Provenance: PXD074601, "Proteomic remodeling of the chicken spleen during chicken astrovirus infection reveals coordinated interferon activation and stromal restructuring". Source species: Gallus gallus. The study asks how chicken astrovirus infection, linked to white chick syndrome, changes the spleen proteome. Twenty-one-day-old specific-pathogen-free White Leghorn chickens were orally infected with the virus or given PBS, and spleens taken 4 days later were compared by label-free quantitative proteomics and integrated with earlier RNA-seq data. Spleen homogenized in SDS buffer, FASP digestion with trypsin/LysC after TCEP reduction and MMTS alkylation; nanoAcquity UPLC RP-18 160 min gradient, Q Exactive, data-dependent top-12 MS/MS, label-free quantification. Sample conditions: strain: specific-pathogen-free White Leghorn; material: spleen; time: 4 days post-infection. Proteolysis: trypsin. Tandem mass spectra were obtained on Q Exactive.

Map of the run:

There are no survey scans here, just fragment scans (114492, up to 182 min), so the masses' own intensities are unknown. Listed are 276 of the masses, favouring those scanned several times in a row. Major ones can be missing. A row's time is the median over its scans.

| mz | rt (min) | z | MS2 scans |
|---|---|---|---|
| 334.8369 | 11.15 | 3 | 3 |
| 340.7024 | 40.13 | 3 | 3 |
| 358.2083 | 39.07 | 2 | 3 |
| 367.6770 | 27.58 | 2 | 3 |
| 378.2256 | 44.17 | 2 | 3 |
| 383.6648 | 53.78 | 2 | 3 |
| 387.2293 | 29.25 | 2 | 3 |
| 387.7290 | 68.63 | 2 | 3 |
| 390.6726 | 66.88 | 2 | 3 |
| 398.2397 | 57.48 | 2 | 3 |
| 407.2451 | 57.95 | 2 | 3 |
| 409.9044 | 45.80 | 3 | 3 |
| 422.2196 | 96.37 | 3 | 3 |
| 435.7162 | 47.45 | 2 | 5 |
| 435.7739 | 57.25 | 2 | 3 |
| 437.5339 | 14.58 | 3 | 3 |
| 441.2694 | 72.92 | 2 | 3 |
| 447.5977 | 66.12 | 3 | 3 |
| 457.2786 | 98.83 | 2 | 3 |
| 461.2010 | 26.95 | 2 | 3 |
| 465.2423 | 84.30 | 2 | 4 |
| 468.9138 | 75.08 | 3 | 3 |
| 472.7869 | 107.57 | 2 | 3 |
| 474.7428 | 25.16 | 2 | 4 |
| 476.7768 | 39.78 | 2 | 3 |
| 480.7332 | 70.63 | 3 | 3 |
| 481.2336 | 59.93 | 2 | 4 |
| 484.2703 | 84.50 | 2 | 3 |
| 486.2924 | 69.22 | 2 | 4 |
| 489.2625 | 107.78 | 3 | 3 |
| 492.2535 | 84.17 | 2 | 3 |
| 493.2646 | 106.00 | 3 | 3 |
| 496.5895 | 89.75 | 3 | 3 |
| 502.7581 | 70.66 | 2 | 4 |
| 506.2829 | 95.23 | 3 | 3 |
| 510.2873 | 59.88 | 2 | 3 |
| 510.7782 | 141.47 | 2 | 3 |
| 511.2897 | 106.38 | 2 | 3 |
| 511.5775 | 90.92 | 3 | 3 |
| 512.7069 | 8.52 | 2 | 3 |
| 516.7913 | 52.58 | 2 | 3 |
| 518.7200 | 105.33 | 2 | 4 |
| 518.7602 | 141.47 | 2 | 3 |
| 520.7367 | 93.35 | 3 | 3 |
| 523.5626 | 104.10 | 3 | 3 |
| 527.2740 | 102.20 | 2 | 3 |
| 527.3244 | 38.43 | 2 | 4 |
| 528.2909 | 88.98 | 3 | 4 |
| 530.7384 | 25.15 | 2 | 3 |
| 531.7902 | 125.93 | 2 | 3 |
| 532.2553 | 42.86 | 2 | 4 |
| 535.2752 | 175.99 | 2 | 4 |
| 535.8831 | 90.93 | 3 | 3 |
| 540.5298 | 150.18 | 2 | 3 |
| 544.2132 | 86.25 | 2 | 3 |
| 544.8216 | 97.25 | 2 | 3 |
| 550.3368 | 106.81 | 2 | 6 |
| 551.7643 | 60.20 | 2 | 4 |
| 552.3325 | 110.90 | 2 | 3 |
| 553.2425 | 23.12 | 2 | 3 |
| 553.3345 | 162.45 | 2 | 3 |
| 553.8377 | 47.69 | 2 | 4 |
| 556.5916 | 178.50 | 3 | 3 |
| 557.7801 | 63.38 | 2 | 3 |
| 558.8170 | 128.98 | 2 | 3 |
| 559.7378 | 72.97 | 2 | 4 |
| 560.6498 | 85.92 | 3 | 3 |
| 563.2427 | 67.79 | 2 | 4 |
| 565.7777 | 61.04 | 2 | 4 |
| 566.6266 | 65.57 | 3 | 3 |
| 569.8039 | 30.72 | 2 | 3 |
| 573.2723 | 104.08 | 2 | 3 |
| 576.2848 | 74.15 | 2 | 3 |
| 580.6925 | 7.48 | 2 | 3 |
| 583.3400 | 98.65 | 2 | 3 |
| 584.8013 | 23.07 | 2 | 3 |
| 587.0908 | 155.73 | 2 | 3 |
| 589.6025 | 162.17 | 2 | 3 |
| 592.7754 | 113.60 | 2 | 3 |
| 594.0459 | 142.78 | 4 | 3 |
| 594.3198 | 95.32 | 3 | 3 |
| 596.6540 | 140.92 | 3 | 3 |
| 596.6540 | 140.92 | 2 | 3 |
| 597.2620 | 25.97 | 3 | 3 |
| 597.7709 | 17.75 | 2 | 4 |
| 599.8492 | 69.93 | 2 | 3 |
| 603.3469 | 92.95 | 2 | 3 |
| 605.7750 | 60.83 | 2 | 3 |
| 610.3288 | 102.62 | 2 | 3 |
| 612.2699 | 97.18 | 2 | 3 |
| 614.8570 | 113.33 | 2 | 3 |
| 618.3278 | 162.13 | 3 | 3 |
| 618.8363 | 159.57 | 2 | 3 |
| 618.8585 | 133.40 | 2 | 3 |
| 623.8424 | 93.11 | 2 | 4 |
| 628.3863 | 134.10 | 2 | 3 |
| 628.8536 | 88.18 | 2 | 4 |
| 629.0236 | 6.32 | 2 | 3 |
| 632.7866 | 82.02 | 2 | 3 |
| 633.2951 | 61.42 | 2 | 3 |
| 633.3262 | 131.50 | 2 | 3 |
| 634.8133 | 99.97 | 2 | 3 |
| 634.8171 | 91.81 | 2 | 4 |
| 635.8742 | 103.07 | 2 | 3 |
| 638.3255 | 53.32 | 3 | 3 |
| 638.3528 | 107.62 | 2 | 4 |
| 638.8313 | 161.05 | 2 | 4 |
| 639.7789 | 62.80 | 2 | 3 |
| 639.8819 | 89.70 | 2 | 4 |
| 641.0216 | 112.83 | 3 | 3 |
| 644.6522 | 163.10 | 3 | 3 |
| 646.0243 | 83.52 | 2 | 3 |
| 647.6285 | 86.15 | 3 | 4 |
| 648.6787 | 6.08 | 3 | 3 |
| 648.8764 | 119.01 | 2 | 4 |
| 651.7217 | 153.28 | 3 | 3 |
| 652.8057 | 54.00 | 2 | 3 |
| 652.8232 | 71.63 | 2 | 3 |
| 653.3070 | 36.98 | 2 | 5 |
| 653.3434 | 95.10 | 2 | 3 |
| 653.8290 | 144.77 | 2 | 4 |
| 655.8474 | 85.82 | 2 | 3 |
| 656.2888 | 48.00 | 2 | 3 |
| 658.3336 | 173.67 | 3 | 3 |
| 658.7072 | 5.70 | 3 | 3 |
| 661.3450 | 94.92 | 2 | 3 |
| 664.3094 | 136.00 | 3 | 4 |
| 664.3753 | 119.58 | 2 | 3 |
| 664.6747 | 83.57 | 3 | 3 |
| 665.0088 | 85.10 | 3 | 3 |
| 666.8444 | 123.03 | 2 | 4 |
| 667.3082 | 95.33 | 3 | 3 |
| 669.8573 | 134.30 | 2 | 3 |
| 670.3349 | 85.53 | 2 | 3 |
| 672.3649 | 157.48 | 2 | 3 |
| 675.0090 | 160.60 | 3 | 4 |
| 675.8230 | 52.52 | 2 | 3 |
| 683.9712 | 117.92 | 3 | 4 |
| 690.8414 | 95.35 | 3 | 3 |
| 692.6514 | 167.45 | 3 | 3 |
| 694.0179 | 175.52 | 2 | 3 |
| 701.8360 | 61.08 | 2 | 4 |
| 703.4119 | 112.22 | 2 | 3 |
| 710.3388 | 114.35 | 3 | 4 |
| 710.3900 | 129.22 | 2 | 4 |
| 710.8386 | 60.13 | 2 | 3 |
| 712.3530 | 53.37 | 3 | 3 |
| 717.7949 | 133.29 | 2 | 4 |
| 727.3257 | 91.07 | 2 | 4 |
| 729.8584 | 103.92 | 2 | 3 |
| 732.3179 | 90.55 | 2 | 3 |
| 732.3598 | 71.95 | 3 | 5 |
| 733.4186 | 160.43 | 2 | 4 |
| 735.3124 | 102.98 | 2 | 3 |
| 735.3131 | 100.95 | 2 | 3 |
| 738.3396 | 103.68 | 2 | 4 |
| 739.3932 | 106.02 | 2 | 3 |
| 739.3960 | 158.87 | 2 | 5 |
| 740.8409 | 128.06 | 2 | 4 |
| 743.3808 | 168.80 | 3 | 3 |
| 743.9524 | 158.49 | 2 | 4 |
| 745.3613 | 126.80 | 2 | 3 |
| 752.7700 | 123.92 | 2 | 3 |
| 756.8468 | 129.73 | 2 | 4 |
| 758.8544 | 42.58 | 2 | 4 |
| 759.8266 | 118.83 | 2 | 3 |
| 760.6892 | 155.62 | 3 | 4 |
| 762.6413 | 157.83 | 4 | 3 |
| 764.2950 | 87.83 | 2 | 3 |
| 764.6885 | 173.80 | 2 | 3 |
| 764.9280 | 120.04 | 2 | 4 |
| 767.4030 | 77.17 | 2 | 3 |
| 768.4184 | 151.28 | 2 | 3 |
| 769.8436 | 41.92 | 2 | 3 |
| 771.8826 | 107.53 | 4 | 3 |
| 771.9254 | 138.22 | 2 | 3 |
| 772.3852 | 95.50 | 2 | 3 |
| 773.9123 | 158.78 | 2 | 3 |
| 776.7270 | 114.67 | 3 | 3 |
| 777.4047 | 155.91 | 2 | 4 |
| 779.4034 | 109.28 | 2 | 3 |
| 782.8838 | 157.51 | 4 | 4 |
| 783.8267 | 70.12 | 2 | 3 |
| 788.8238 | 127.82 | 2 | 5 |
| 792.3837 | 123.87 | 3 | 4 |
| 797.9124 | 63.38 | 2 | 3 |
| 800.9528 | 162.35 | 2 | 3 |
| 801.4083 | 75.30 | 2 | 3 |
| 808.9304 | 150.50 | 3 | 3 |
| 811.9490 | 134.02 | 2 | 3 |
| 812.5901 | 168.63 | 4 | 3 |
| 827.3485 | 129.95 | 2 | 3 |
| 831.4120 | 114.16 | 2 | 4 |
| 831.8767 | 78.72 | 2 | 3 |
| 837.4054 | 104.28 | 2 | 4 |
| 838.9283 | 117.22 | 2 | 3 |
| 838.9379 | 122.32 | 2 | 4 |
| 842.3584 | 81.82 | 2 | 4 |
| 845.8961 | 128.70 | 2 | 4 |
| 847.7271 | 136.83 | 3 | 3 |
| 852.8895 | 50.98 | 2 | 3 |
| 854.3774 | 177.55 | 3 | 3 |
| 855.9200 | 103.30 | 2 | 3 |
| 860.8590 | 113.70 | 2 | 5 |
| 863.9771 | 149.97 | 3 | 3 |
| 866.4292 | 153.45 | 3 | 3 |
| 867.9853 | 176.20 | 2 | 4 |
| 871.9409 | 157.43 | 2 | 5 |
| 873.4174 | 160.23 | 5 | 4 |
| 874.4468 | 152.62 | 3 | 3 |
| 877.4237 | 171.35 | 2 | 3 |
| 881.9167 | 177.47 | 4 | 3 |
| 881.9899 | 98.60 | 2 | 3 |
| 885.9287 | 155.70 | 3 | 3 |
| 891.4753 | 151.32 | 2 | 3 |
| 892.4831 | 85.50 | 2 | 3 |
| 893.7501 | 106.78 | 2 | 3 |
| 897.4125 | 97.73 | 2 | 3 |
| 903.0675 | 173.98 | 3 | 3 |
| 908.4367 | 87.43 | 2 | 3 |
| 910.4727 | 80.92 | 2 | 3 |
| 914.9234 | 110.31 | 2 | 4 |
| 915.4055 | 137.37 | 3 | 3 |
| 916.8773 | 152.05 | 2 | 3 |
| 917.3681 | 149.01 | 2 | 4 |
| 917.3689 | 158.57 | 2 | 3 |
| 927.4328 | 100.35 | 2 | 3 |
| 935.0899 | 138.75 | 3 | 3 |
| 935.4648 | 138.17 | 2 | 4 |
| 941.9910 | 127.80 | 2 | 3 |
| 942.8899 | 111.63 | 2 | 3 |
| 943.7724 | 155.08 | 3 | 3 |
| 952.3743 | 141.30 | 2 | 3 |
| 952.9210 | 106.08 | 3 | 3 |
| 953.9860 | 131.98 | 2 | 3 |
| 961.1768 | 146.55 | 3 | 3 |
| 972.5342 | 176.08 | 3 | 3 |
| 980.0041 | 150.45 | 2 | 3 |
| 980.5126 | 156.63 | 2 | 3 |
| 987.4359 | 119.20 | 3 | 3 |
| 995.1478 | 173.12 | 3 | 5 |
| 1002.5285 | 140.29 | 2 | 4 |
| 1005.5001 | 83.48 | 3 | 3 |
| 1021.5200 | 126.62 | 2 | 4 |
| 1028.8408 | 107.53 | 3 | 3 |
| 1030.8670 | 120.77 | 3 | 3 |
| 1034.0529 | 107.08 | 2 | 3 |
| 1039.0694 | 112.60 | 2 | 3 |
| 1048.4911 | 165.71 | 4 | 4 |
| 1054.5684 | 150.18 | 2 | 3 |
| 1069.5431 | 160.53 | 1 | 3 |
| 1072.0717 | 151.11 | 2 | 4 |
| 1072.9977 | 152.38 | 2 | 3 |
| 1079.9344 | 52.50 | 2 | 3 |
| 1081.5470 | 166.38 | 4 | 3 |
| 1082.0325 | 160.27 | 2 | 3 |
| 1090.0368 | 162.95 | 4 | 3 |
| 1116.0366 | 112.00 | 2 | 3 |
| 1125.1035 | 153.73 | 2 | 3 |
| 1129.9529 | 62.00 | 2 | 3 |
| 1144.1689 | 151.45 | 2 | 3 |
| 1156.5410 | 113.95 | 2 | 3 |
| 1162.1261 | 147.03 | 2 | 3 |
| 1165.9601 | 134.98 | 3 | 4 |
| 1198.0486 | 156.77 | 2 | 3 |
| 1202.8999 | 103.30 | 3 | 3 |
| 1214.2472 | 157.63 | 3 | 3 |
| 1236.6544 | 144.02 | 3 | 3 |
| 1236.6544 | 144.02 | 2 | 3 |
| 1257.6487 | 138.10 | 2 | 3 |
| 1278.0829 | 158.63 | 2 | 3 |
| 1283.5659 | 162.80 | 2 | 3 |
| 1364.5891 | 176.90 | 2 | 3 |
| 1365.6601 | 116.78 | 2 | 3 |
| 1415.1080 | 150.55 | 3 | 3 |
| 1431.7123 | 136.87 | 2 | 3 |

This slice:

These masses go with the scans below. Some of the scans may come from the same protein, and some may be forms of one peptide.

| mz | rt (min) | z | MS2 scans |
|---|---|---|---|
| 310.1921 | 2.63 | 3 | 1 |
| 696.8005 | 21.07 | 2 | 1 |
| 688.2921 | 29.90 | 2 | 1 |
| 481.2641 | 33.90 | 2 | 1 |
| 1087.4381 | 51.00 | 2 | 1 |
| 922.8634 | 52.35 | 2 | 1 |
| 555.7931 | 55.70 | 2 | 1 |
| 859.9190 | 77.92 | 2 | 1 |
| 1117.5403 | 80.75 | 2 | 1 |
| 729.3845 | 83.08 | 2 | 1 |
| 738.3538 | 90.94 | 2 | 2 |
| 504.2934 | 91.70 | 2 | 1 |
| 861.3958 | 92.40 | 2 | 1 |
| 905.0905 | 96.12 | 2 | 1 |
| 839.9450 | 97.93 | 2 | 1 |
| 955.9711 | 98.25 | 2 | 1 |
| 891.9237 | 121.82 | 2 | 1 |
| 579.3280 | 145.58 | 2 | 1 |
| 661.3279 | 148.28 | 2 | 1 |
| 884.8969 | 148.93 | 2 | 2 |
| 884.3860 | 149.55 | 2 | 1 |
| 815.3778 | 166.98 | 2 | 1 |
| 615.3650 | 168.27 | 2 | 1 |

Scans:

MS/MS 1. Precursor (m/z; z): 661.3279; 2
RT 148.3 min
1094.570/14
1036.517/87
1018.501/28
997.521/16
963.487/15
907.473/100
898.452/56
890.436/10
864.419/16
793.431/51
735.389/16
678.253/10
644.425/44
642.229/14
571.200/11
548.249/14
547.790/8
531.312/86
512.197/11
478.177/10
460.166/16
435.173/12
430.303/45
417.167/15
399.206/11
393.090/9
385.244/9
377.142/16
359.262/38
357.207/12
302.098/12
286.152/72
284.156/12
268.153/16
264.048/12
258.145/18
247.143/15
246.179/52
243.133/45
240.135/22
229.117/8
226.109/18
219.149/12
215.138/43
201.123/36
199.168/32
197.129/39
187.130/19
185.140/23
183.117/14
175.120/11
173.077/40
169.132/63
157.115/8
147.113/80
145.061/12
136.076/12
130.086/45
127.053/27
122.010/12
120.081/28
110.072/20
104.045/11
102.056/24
Best match: GDIENC(mmts)LTALVK
Confidence: very high
Matched peaks: y1 (147.113), y2 (246.179), y3 (359.262), y4 (430.303), y7 (793.431), y8 (907.473), y9 (1036.517), y1-NH3 (130.086), y9-H2O (1018.501), b5-NH3 (512.197), a2 (145.061), a3 (258.145), int. TALV (385.244), int. ENC(mmts) (393.090), int. C(mmts)LTA (435.173), int. NC(mmts)LT (478.177), imm. E (102.056)

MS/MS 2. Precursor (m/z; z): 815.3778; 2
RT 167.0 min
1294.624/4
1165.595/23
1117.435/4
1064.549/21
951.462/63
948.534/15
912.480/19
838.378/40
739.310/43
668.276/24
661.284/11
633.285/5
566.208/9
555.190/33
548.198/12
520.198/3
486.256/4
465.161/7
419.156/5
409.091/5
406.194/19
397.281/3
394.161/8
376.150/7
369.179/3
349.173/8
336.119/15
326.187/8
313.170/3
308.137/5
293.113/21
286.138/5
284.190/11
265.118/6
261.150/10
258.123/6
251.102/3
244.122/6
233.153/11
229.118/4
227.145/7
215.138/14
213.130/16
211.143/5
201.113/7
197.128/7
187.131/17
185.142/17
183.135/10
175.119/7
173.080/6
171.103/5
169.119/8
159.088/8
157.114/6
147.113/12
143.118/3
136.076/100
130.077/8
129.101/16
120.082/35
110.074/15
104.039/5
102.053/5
Best match: GDYETILVALC(mmts)GSDK
Confidence: very high
Matched peaks: y1 (147.113), y3 (349.173), y4 (406.194), y5 (555.190), y6 (668.276), y7 (739.310), y8 (838.378), y9 (951.462), y10 (1064.549), y11 (1165.595), b3 (336.119), b4 (465.161), b5 (566.208), y1-H2O (129.101), b5-H2O (548.198), b6-H2O (661.284), int. TI-H2O (197.128), int. TI (215.138), int. YE-CO (265.118), int. YE (293.113), int. YET-H2O (376.150), int. YET (394.161), int. ILVA (397.281), imm. E (102.053), imm. Y (136.076)

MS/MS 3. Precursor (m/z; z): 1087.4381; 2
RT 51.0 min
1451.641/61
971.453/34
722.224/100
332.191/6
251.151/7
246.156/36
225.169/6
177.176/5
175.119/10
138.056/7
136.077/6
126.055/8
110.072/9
Best match: GDRC(mmts)EDPHVNDDLADNDAR selected as M+1
Confidence: low
Matched peaks: y1 (175.119), y2 (246.156), y13 (1451.641), b6 (722.224), imm. H (110.072)

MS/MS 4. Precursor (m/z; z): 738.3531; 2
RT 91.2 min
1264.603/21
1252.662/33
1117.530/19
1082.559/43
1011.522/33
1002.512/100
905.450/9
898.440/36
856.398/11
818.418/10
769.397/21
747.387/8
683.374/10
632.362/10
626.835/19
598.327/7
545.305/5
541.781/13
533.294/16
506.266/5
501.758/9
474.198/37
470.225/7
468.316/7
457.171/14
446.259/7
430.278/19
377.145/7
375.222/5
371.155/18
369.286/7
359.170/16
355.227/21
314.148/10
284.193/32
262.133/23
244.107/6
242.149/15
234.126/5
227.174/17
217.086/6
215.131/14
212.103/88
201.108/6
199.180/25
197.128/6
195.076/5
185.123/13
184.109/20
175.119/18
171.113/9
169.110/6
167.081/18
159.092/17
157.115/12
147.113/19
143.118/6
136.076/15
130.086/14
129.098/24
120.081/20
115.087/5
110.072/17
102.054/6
Best match: PNFDPSADVSALDK
Confidence: very high
Matched peaks: y1 (147.113), y3 (375.222), y4 (446.259), y5 (533.294), y6 (632.362), y7 (747.387), y8 (818.418), y9 (905.450), y10 (1002.512), y10++ (501.758), y11 (1117.530), y12 (1264.603), b2 (212.103), b3 (359.170), b4 (474.198), y1-NH3 (130.086), b2-NH3 (195.076), b4-NH3 (457.171), a2 (184.109), int. DPSA (371.155), int. NFD (377.145), int. PSADV (470.225), imm. F (120.081)

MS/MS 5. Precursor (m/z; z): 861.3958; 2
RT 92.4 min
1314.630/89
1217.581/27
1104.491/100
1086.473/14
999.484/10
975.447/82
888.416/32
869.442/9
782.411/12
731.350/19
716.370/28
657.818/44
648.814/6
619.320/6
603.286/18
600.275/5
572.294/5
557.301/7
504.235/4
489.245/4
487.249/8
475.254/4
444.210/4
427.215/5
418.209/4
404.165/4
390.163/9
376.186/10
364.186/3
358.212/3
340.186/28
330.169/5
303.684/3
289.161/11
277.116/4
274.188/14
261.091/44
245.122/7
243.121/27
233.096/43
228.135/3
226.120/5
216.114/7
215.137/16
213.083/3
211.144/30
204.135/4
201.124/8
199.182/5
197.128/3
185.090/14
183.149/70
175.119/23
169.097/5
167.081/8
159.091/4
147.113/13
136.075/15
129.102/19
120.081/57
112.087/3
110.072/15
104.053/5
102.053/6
Best match: EMFPIESGDINAENR
Confidence: very high
Matched peaks: y1 (175.119), y2 (289.161), y3 (418.209), y4 (489.245), y5 (603.286), y6 (716.370), y8 (888.416), y9 (975.447), y10 (1104.491), y11 (1217.581), y12 (1314.630), y12++ (657.818), y13++ (731.350), b2 (261.091), y10-H2O (1086.473), y12-H2O++ (648.814), a1 (102.053), a2 (233.096), int. PI-CO (183.149), int. PI (211.144), int. IN (228.135), int. IES (330.169), int. PIE (340.186), int. FPI (358.212), imm. M (104.053), imm. R-NH3 (112.087), imm. F (120.081)

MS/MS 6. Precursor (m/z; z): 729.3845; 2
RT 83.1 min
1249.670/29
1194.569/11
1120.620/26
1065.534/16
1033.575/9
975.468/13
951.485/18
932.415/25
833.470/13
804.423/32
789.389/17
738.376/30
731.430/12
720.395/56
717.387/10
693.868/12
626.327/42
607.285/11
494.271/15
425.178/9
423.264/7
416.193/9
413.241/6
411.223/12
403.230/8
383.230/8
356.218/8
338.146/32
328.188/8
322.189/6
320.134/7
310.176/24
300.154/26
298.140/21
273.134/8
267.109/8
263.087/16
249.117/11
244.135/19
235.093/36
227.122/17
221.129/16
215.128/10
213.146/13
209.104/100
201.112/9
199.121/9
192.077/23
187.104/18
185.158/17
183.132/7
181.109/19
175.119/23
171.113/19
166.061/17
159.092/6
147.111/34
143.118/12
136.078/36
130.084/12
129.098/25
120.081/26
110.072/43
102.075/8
Best match: AHESSLLPEALYK
Confidence: very high
Matched peaks: y1 (147.111), y2 (310.176), y3 (423.264), y6 (720.395), y7 (833.470), y10 (1120.620), y11 (1249.670), y12++ (693.868), b2 (209.104), b3 (338.146), b4 (425.178), b7 (738.376), y1-NH3 (130.084), b3-H2O (320.134), b6-H2O (607.285), a2 (181.109), int. HE (267.109), int. PEA (298.140), int. LPEA (411.223), imm. H (110.072), imm. Y (136.078)

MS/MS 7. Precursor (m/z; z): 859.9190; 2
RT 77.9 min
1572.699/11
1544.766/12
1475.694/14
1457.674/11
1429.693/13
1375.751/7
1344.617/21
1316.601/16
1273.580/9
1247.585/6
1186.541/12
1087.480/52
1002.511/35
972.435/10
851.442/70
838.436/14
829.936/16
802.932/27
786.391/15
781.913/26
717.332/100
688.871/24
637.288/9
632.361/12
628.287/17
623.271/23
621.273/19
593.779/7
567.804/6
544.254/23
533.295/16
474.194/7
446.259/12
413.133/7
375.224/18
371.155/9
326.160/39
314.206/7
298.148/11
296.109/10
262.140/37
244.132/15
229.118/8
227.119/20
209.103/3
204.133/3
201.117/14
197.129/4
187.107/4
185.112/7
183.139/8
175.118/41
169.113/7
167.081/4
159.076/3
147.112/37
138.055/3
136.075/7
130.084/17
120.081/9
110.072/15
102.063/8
Relative to scan 4, the neutral mass is about 243.13 Da heavier. Recurring here: scan 4's y1, y3, y4, y5, y6 and y10. Moved by the same mass: that scan's b4 to 717.332 (b6 here).
Best match: SRPNFDPSADVSALDK
Confidence: very high
Matched peaks: y1 (147.112), y2 (262.140), y3 (375.224), y4 (446.259), y5 (533.295), y6 (632.361), y10 (1002.511), y14 (1475.694), b6 (717.332), b9 (972.435), b10 (1087.480), b10++ (544.254), b11 (1186.541), b11++ (593.779), b12 (1273.580), b12++ (637.288), b13 (1344.617), b14 (1457.674), b15 (1572.699), y1-NH3 (130.084), y2-H2O (244.132), y12-NH3 (1247.585), b12-H2O++ (628.287), int. SA (159.076), int. VS (187.107), int. LD (229.118), int. DPSA (371.155), int. PNFD (474.194), imm. F (120.081)

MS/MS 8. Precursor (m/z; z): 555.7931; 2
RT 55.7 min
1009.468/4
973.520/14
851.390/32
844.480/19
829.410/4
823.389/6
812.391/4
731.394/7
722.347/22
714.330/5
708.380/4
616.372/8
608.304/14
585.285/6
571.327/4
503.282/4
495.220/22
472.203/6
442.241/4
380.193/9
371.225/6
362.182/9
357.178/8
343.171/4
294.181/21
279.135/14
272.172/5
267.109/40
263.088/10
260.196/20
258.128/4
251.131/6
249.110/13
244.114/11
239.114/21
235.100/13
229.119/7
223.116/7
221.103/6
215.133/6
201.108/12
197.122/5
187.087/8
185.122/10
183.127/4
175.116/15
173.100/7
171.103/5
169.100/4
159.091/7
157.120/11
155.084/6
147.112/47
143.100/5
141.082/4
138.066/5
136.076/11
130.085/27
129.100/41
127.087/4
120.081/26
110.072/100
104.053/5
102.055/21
Best match: HEIDLNEIK
Confidence: very high
Matched peaks: y1 (147.112), y2 (260.196), y4 (503.282), y5 (616.372), y6 (731.394), y7 (844.480), y8 (973.520), b2 (267.109), b3 (380.193), b4 (495.220), b5 (608.304), b6 (722.347), b7 (851.390), y1-NH3 (130.085), y3-H2O (371.225), b3-H2O (362.182), a2 (239.114), int. ID (229.119), int. LNE (357.178), int. DLNE (472.203), imm. E (102.055), imm. H (110.072)

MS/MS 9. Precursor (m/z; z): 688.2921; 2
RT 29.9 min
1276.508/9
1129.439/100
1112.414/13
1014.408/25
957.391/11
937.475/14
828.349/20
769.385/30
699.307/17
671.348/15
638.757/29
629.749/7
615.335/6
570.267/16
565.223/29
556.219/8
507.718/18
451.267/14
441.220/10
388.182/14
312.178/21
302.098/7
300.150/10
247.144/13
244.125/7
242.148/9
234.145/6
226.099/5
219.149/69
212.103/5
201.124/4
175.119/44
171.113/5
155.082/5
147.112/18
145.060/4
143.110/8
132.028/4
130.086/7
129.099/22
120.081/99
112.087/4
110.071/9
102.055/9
Best match: no peptide assigned

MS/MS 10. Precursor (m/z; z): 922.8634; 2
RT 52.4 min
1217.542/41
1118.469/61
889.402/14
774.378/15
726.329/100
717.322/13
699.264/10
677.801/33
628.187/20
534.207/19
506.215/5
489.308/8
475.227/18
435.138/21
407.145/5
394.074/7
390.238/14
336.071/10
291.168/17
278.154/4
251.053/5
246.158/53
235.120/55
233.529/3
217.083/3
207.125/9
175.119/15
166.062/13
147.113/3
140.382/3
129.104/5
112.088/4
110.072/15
Best match: C(mmts)EDPHVNDDLADNDAR
Confidence: very high
Matched peaks: y1 (175.119), y2 (246.158), y4 (475.227), y7 (774.378), y8 (889.402), y10 (1118.469), y11 (1217.542), y12++ (677.801), y13++ (726.329), b3 (394.074), b5 (628.187), y13-H2O++ (717.322), a2 (251.053), int. PH-CO (207.125), int. PH (235.120), imm. H (110.072), imm. R-NH3 (112.088)

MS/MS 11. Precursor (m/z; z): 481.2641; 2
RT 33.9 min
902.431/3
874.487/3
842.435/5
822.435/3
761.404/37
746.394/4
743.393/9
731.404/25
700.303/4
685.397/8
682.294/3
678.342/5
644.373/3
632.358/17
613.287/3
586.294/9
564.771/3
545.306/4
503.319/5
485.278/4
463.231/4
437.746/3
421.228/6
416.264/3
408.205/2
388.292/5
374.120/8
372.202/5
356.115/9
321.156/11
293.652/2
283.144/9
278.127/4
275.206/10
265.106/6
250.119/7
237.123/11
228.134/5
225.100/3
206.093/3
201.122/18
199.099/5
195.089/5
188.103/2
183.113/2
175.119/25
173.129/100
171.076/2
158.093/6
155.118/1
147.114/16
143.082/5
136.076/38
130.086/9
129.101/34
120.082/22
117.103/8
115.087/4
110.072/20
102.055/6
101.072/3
Best match: SLEEDLKK
Confidence: very high
Matched peaks: y1 (147.114), y2 (275.206), y3 (388.292), y4 (503.319), y5 (632.358), y6 (761.404), y7 (874.487), y7++ (437.746), b2 (201.122), b7++ (408.205), y1-H2O (129.101), y1-NH3 (130.086), y6-H2O (743.393), y6-H2O++ (372.202), b2-H2O (183.113), a2 (173.129), int. EED (374.120), imm. E (102.055)

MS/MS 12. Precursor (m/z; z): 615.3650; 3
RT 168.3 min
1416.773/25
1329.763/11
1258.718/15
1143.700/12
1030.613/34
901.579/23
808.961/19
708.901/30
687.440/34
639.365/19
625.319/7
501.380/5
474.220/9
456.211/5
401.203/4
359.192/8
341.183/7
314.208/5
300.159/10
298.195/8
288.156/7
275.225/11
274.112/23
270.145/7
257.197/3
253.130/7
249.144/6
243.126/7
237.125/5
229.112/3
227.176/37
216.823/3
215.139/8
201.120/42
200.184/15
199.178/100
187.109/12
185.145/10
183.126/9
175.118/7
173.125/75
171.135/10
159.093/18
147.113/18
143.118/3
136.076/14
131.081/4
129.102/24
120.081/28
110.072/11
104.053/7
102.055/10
Best match: unidentified

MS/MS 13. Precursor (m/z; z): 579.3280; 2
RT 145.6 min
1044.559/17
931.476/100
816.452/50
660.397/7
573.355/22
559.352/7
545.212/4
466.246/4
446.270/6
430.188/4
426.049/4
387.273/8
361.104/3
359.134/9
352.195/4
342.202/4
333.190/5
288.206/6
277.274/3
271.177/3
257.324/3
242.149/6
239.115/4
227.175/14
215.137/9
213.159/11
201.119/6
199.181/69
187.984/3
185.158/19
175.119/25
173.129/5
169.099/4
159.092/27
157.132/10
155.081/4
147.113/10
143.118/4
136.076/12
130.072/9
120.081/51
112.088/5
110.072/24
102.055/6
Best match: LLDGWWVIR
Confidence: very high
Matched peaks: y1 (175.119), y2 (288.206), y3 (387.273), y4 (573.355), y6 (816.452), y7 (931.476), y7++ (466.246), y8 (1044.559), b2 (227.175), b3 (342.202), y2-NH3 (271.177), a2 (199.181), int. VI (213.159), int. DGW (359.134), int. GWW (430.188), int. DGWW (545.212), imm. R-NH3 (112.088), imm. W (159.092)

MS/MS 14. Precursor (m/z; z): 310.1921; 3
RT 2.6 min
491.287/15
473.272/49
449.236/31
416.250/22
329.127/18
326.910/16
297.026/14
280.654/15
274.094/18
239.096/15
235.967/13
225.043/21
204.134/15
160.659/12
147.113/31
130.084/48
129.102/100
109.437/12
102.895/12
Best match: not identified

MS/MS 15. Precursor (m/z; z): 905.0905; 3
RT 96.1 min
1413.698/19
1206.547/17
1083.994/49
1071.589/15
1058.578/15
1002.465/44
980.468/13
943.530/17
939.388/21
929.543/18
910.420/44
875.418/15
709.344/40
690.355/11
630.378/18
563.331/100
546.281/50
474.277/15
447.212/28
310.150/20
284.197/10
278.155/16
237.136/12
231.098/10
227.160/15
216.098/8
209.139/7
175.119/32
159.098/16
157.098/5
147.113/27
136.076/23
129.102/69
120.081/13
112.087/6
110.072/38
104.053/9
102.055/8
Best match: ATHHVYPSPTSMDDDEWLRPVMK selected as M+1
Confidence: very high
Matched peaks: y1 (147.113), y2 (278.155), y4 (474.277), y5 (630.378), y7 (929.543), y8 (1058.578), y15++ (910.420), y17++ (1002.465), y18++ (1083.994), b3 (310.150), b4 (447.212), b5 (546.281), b6 (709.344), y1-H2O (129.102), b8-H2O (875.418), int. HV-CO (209.139), int. HV (237.136), imm. E (102.055), imm. M (104.053), imm. H (110.072), imm. R-NH3 (112.087), imm. Y (136.076)

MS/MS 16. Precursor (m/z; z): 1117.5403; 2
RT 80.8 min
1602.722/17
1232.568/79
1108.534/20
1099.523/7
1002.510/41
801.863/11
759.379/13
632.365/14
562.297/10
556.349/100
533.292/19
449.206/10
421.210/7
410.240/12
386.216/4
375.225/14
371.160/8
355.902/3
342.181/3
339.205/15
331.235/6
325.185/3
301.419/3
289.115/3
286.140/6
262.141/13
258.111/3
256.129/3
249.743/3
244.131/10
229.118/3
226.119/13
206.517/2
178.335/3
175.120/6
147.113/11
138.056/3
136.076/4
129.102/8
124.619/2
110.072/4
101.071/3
Relative to scan 7, this peptide measures about 515.24 Da heavier. Recurring here: scan 7's y1, y2, y3, y5, y6 and y10. Shifted by that mass, divided by the ion's charge: scan 7's b6 to 1232.568 (b12 here), b10 to 1602.722 (b16 here), b10++ to 801.863 (b16++ here).
Best match: GGSSVQSRPNFDPSADVSALDK
Confidence: high
Matched peaks: y1 (147.113), y2 (262.141), y3 (375.225), y5 (533.292), y6 (632.365), y10 (1002.510), b4 (289.115), b8 (759.379), b12 (1232.568), b16 (1602.722), b16++ (801.863), y1-H2O (129.102), y2-H2O (244.131), b11-H2O (1099.523), prec-H2O++ (1108.534), int. LD (229.118), int. PSA (256.129), int. ADV (286.140), int. DPSA (371.160), imm. Q (101.071)

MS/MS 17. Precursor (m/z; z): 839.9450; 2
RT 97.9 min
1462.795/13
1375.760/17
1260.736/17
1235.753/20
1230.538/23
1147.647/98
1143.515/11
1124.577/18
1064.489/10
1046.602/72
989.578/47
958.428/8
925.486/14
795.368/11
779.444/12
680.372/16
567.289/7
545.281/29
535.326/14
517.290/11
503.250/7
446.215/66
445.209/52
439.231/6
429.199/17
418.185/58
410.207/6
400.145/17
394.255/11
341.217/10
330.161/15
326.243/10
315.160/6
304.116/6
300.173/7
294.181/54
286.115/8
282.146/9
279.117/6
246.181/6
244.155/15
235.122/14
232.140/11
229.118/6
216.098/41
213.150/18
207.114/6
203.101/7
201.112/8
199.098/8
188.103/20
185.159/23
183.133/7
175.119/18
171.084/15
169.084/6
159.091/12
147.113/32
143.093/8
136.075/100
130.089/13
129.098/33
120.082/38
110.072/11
Best match: NTSDITGPIVLQTYR selected as M+1
Confidence: very high
Matched peaks: y1 (175.119), y3 (439.231), y4 (567.289), y5 (680.372), y6 (779.444), y8 (989.578), y9 (1046.602), y10 (1147.647), y11 (1260.736), y12 (1375.760), y13 (1462.795), b2 (216.098), b4-H2O (400.145), a2 (188.103), int. TSD (304.116), int. IVL (326.243), int. VLQ (341.217), imm. Y (136.075)

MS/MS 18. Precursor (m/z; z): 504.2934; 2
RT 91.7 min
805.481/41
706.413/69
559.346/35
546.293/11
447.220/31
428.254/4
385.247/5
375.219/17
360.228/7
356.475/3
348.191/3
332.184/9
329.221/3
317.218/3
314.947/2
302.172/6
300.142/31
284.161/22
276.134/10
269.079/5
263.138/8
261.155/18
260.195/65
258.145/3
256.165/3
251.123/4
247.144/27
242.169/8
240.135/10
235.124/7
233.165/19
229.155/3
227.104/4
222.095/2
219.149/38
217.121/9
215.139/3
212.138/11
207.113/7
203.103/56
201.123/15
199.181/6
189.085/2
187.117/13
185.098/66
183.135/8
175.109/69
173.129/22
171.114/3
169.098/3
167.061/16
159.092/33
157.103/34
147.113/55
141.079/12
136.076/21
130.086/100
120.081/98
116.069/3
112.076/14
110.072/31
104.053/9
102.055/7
Best match: TTVFLADIK
Confidence: very high
Matched peaks: y1 (147.113), y2 (260.195), y3 (375.219), y5 (559.346), y6 (706.413), y7 (805.481), b2 (203.103), b3 (302.172), y1-NH3 (130.086), y4-H2O (428.254), b3-H2O (284.161), a2 (175.109), int. TV-CO (173.129), int. TV (201.123), int. VF-CO (219.149), int. VF (247.144), int. TVF (348.191), int. VFL (360.228), int. FLAD (447.220), imm. F (120.081)

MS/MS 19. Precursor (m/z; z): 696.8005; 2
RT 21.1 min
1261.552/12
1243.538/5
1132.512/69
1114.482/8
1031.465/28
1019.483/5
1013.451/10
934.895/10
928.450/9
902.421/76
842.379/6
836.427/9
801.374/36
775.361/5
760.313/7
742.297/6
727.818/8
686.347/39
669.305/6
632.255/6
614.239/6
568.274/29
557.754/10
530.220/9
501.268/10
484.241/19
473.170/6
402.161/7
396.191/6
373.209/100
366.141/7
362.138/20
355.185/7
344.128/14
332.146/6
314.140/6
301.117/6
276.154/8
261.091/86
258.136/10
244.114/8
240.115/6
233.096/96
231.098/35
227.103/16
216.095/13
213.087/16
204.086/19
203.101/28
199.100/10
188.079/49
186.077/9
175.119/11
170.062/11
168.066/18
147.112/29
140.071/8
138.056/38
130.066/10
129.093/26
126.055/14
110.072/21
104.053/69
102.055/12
Best match: METETDGQQPEK
Confidence: very high
Matched peaks: y1 (147.112), y2 (276.154), y3 (373.209), y4 (501.268), y6 (686.347), y7 (801.374), y8 (902.421), y9 (1031.465), y10 (1132.512), y11 (1261.552), b2 (261.091), b3 (362.138), y4-NH3 (484.241), y9-H2O (1013.451), y10-H2O++ (557.754), y11-H2O (1243.538), b3-H2O (344.128), b4-H2O (473.170), a2 (233.096), int. ET-CO (203.101), int. ET-H2O (213.087), int. PE (227.103), int. ET (231.098), int. TET (332.146), int. TDGQ (402.161), imm. E (102.055), imm. M (104.053)

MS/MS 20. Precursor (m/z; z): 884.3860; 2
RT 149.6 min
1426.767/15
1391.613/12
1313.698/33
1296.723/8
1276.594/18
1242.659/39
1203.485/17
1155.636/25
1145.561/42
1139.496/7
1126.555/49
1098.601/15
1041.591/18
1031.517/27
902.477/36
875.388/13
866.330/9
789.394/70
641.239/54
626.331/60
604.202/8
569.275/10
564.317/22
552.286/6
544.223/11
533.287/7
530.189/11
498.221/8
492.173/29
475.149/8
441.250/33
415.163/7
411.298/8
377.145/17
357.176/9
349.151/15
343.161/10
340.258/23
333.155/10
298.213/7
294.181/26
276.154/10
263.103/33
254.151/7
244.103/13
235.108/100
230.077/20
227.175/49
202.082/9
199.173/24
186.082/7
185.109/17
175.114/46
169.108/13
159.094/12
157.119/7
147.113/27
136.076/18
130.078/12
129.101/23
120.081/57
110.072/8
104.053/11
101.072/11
Best match: DFNDMNEIYGQFFK
Confidence: very high
Matched peaks: y1 (147.113), y2 (294.181), y3 (441.250), y5 (626.331), y6 (789.394), y7 (902.477), y8 (1031.517), y9 (1145.561), y10 (1276.594), b2 (263.103), b3 (377.145), b4 (492.173), y1-H2O (129.101), y4-NH3 (552.286), b4-NH3 (475.149), a2 (235.108), a3 (349.151), prec-H2O++ (875.388), int. ND-CO (202.082), int. ND (230.077), int. GQF (333.155), int. NEI (357.176), imm. Q (101.072), imm. M (104.053), imm. F (120.081), imm. Y (136.076)

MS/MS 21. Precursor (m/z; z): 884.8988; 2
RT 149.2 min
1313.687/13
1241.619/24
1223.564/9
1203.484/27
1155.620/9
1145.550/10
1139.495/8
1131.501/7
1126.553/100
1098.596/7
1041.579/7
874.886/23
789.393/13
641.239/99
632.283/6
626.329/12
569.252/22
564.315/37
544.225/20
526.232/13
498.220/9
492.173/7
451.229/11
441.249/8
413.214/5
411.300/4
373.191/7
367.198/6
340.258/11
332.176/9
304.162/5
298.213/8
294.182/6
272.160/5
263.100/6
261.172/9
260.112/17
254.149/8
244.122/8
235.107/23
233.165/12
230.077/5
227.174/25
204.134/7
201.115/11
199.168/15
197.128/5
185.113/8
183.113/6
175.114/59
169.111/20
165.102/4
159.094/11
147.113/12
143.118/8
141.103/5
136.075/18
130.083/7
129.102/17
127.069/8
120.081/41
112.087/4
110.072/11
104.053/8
Best match: DFNDMNEIYGQFFK selected as M+1
Confidence: high
Matched peaks: y1 (147.113), y2 (294.182), y3 (441.249), y5 (626.329), y6 (789.393), b2 (263.100), b4 (492.173), y1-H2O (129.102), a2 (235.107), imm. M (104.053), imm. F (120.081), imm. Y (136.075)

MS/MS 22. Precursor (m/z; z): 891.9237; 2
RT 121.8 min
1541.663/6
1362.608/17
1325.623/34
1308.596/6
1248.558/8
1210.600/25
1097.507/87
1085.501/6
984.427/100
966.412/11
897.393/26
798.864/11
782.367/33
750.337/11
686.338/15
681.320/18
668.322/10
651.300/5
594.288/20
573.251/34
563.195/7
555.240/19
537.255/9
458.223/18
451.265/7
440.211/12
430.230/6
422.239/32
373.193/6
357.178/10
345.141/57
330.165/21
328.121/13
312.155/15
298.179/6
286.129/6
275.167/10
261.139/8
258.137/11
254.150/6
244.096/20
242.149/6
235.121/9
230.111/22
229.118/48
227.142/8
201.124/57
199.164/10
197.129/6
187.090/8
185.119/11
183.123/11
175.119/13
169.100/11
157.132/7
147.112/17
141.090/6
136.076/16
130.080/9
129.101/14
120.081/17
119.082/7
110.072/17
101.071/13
Best match: DLTQDIISDTSGDFQK
Confidence: very high
Matched peaks: y1 (147.112), y3 (422.239), y5 (594.288), y6 (681.320), y7 (782.367), y8 (897.393), y9 (984.427), y10 (1097.507), y11 (1210.600), y12 (1325.623), b2 (229.118), b3 (330.165), b4 (458.223), b5 (573.251), b6 (686.338), y1-H2O (129.101), y9-H2O (966.412), y12-NH3 (1308.596), b3-H2O (312.155), b4-H2O (440.211), b5-H2O (555.240), b6-H2O (668.322), b10-NH3 (1085.501), a2 (201.124), a4 (430.230), int. TQ (230.111), int. TQD (345.141), int. QDI (357.178), imm. Q (101.071), imm. F (120.081)

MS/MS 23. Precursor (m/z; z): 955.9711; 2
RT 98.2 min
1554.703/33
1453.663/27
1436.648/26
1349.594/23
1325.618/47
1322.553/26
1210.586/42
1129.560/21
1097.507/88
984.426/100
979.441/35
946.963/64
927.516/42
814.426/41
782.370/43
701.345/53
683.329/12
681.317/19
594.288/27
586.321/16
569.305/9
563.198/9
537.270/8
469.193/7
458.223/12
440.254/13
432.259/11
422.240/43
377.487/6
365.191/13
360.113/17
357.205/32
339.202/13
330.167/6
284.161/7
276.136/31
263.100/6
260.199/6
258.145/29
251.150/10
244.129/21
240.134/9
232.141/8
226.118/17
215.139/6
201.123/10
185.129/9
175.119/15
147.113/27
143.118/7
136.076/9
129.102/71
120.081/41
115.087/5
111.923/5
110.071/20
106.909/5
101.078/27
Relative to scan 22, the neutral mass is about 128.09 Da heavier. The peaks in common include that scan's y3, y5, y6, y7, y9, y10, y11 and y12. Shifted by that mass: that scan's b4 to 586.321 (b5 here), b5 to 701.345 (b6 here), b6 to 814.426 (b7 here).
Best match: KDLTQDIISDTSGDFQK
Confidence: very high
Matched peaks: y1 (147.113), y3 (422.240), y4 (537.270), y5 (594.288), y6 (681.317), y7 (782.370), y9 (984.426), y10 (1097.507), y11 (1210.586), y12 (1325.618), y13 (1453.663), y14 (1554.703), b2 (244.129), b5 (586.321), b6 (701.345), b7 (814.426), b8 (927.516), b10 (1129.560), y1-H2O (129.102), y2-NH3 (258.145), y13-NH3 (1436.648), b2-H2O (226.118), b3-H2O (339.202), b4-H2O (440.254), b6-H2O (683.329), prec-H2O++ (946.963), int. IS (201.123), int. LT (215.139), int. DF (263.100), int. FQ (276.136), int. DLT (330.167), int. DLTQ (458.223), imm. F (120.081)

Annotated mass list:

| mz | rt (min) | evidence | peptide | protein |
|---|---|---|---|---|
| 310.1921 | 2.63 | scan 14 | unlabelled | - |
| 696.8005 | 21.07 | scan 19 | METETDGQQPEK | SMARCC1 |
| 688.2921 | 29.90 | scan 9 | unlabelled | - |
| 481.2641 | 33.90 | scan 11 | SLEEDLKK | Annexin (Q6QAZ9) |
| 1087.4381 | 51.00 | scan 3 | GDRC(mmts)EDPHVNDDLADNDAR selected as M+1 (uncertain) | Annexin (Q6QAZ9), if the peptide is right |
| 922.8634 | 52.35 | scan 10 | C(mmts)EDPHVNDDLADNDAR | Annexin (Q6QAZ9) |
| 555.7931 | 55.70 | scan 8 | HEIDLNEIK | Annexin (Q6QAZ9) |
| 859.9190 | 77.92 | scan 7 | SRPNFDPSADVSALDK | Annexin (Q6QAZ9) |
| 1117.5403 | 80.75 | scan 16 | GGSSVQSRPNFDPSADVSALDK | Annexin (Q6QAZ9) |
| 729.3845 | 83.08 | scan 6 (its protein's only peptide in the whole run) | AHESSLLPEALYK | UTP6 (rests on one peptide) |
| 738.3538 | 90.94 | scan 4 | PNFDPSADVSALDK | Annexin (Q6QAZ9) |
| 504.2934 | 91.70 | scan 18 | TTVFLADIK | RIDA |
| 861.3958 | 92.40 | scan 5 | EMFPIESGDINAENR | NCF1C |
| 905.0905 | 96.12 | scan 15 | ATHHVYPSPTSMDDDEWLRPVMK selected as M+1 | SMARCC1 |
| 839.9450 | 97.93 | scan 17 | NTSDITGPIVLQTYR selected as M+1 | NCF1C |
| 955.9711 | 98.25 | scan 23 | KDLTQDIISDTSGDFQK | Annexin (Q6QAZ9) |
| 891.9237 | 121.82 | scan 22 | DLTQDIISDTSGDFQK | Annexin (Q6QAZ9) |
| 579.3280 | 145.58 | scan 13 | LLDGWWVIR | NCF1C |
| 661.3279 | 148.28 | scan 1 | GDIENC(mmts)LTALVK | Annexin (Q6QAZ9) |
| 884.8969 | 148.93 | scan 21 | DFNDMNEIYGQFFK selected as M+1 | RIDA |
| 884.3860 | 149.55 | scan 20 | DFNDMNEIYGQFFK | RIDA |
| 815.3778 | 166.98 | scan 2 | GDYETILVALC(mmts)GSDK | Annexin (Q6QAZ9) |
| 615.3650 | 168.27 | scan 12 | unlabelled | - |

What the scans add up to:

- Scans 1, 2, 4, 7, 8, 10, 11, 16, 22 and 23: 10 peptides of Annexin (Q6QAZ9). These scans cover residues 27-48, 86-93, 157-173, 184-199, 253-264, 299-307 and 328-342 of its 342 residues. Scan 3 may belong here too.
- Scans 5, 13 and 17: 3 peptides of Neutrophil cytosolic factor 1C pseudo (NCF1C, A0A8V1ACM1). These scans cover residues 56-70, 148-162 and 259-267 of its 406 residues.
- Scans 15 and 19: 2 peptides of SWI/SNF related BAF chromatin remodeling complex subunit C1 (SMARCC1, A0A8V1ADU0). These scans cover residues 207-229 and 785-796 of its 1102 residues.
- Scans 18, 20 and 21: 2 peptides of Reactive intermediate imine deaminase A homolog (RIDA, A0A8V0YE93). These scans cover residues 81-103 of its 141 residues.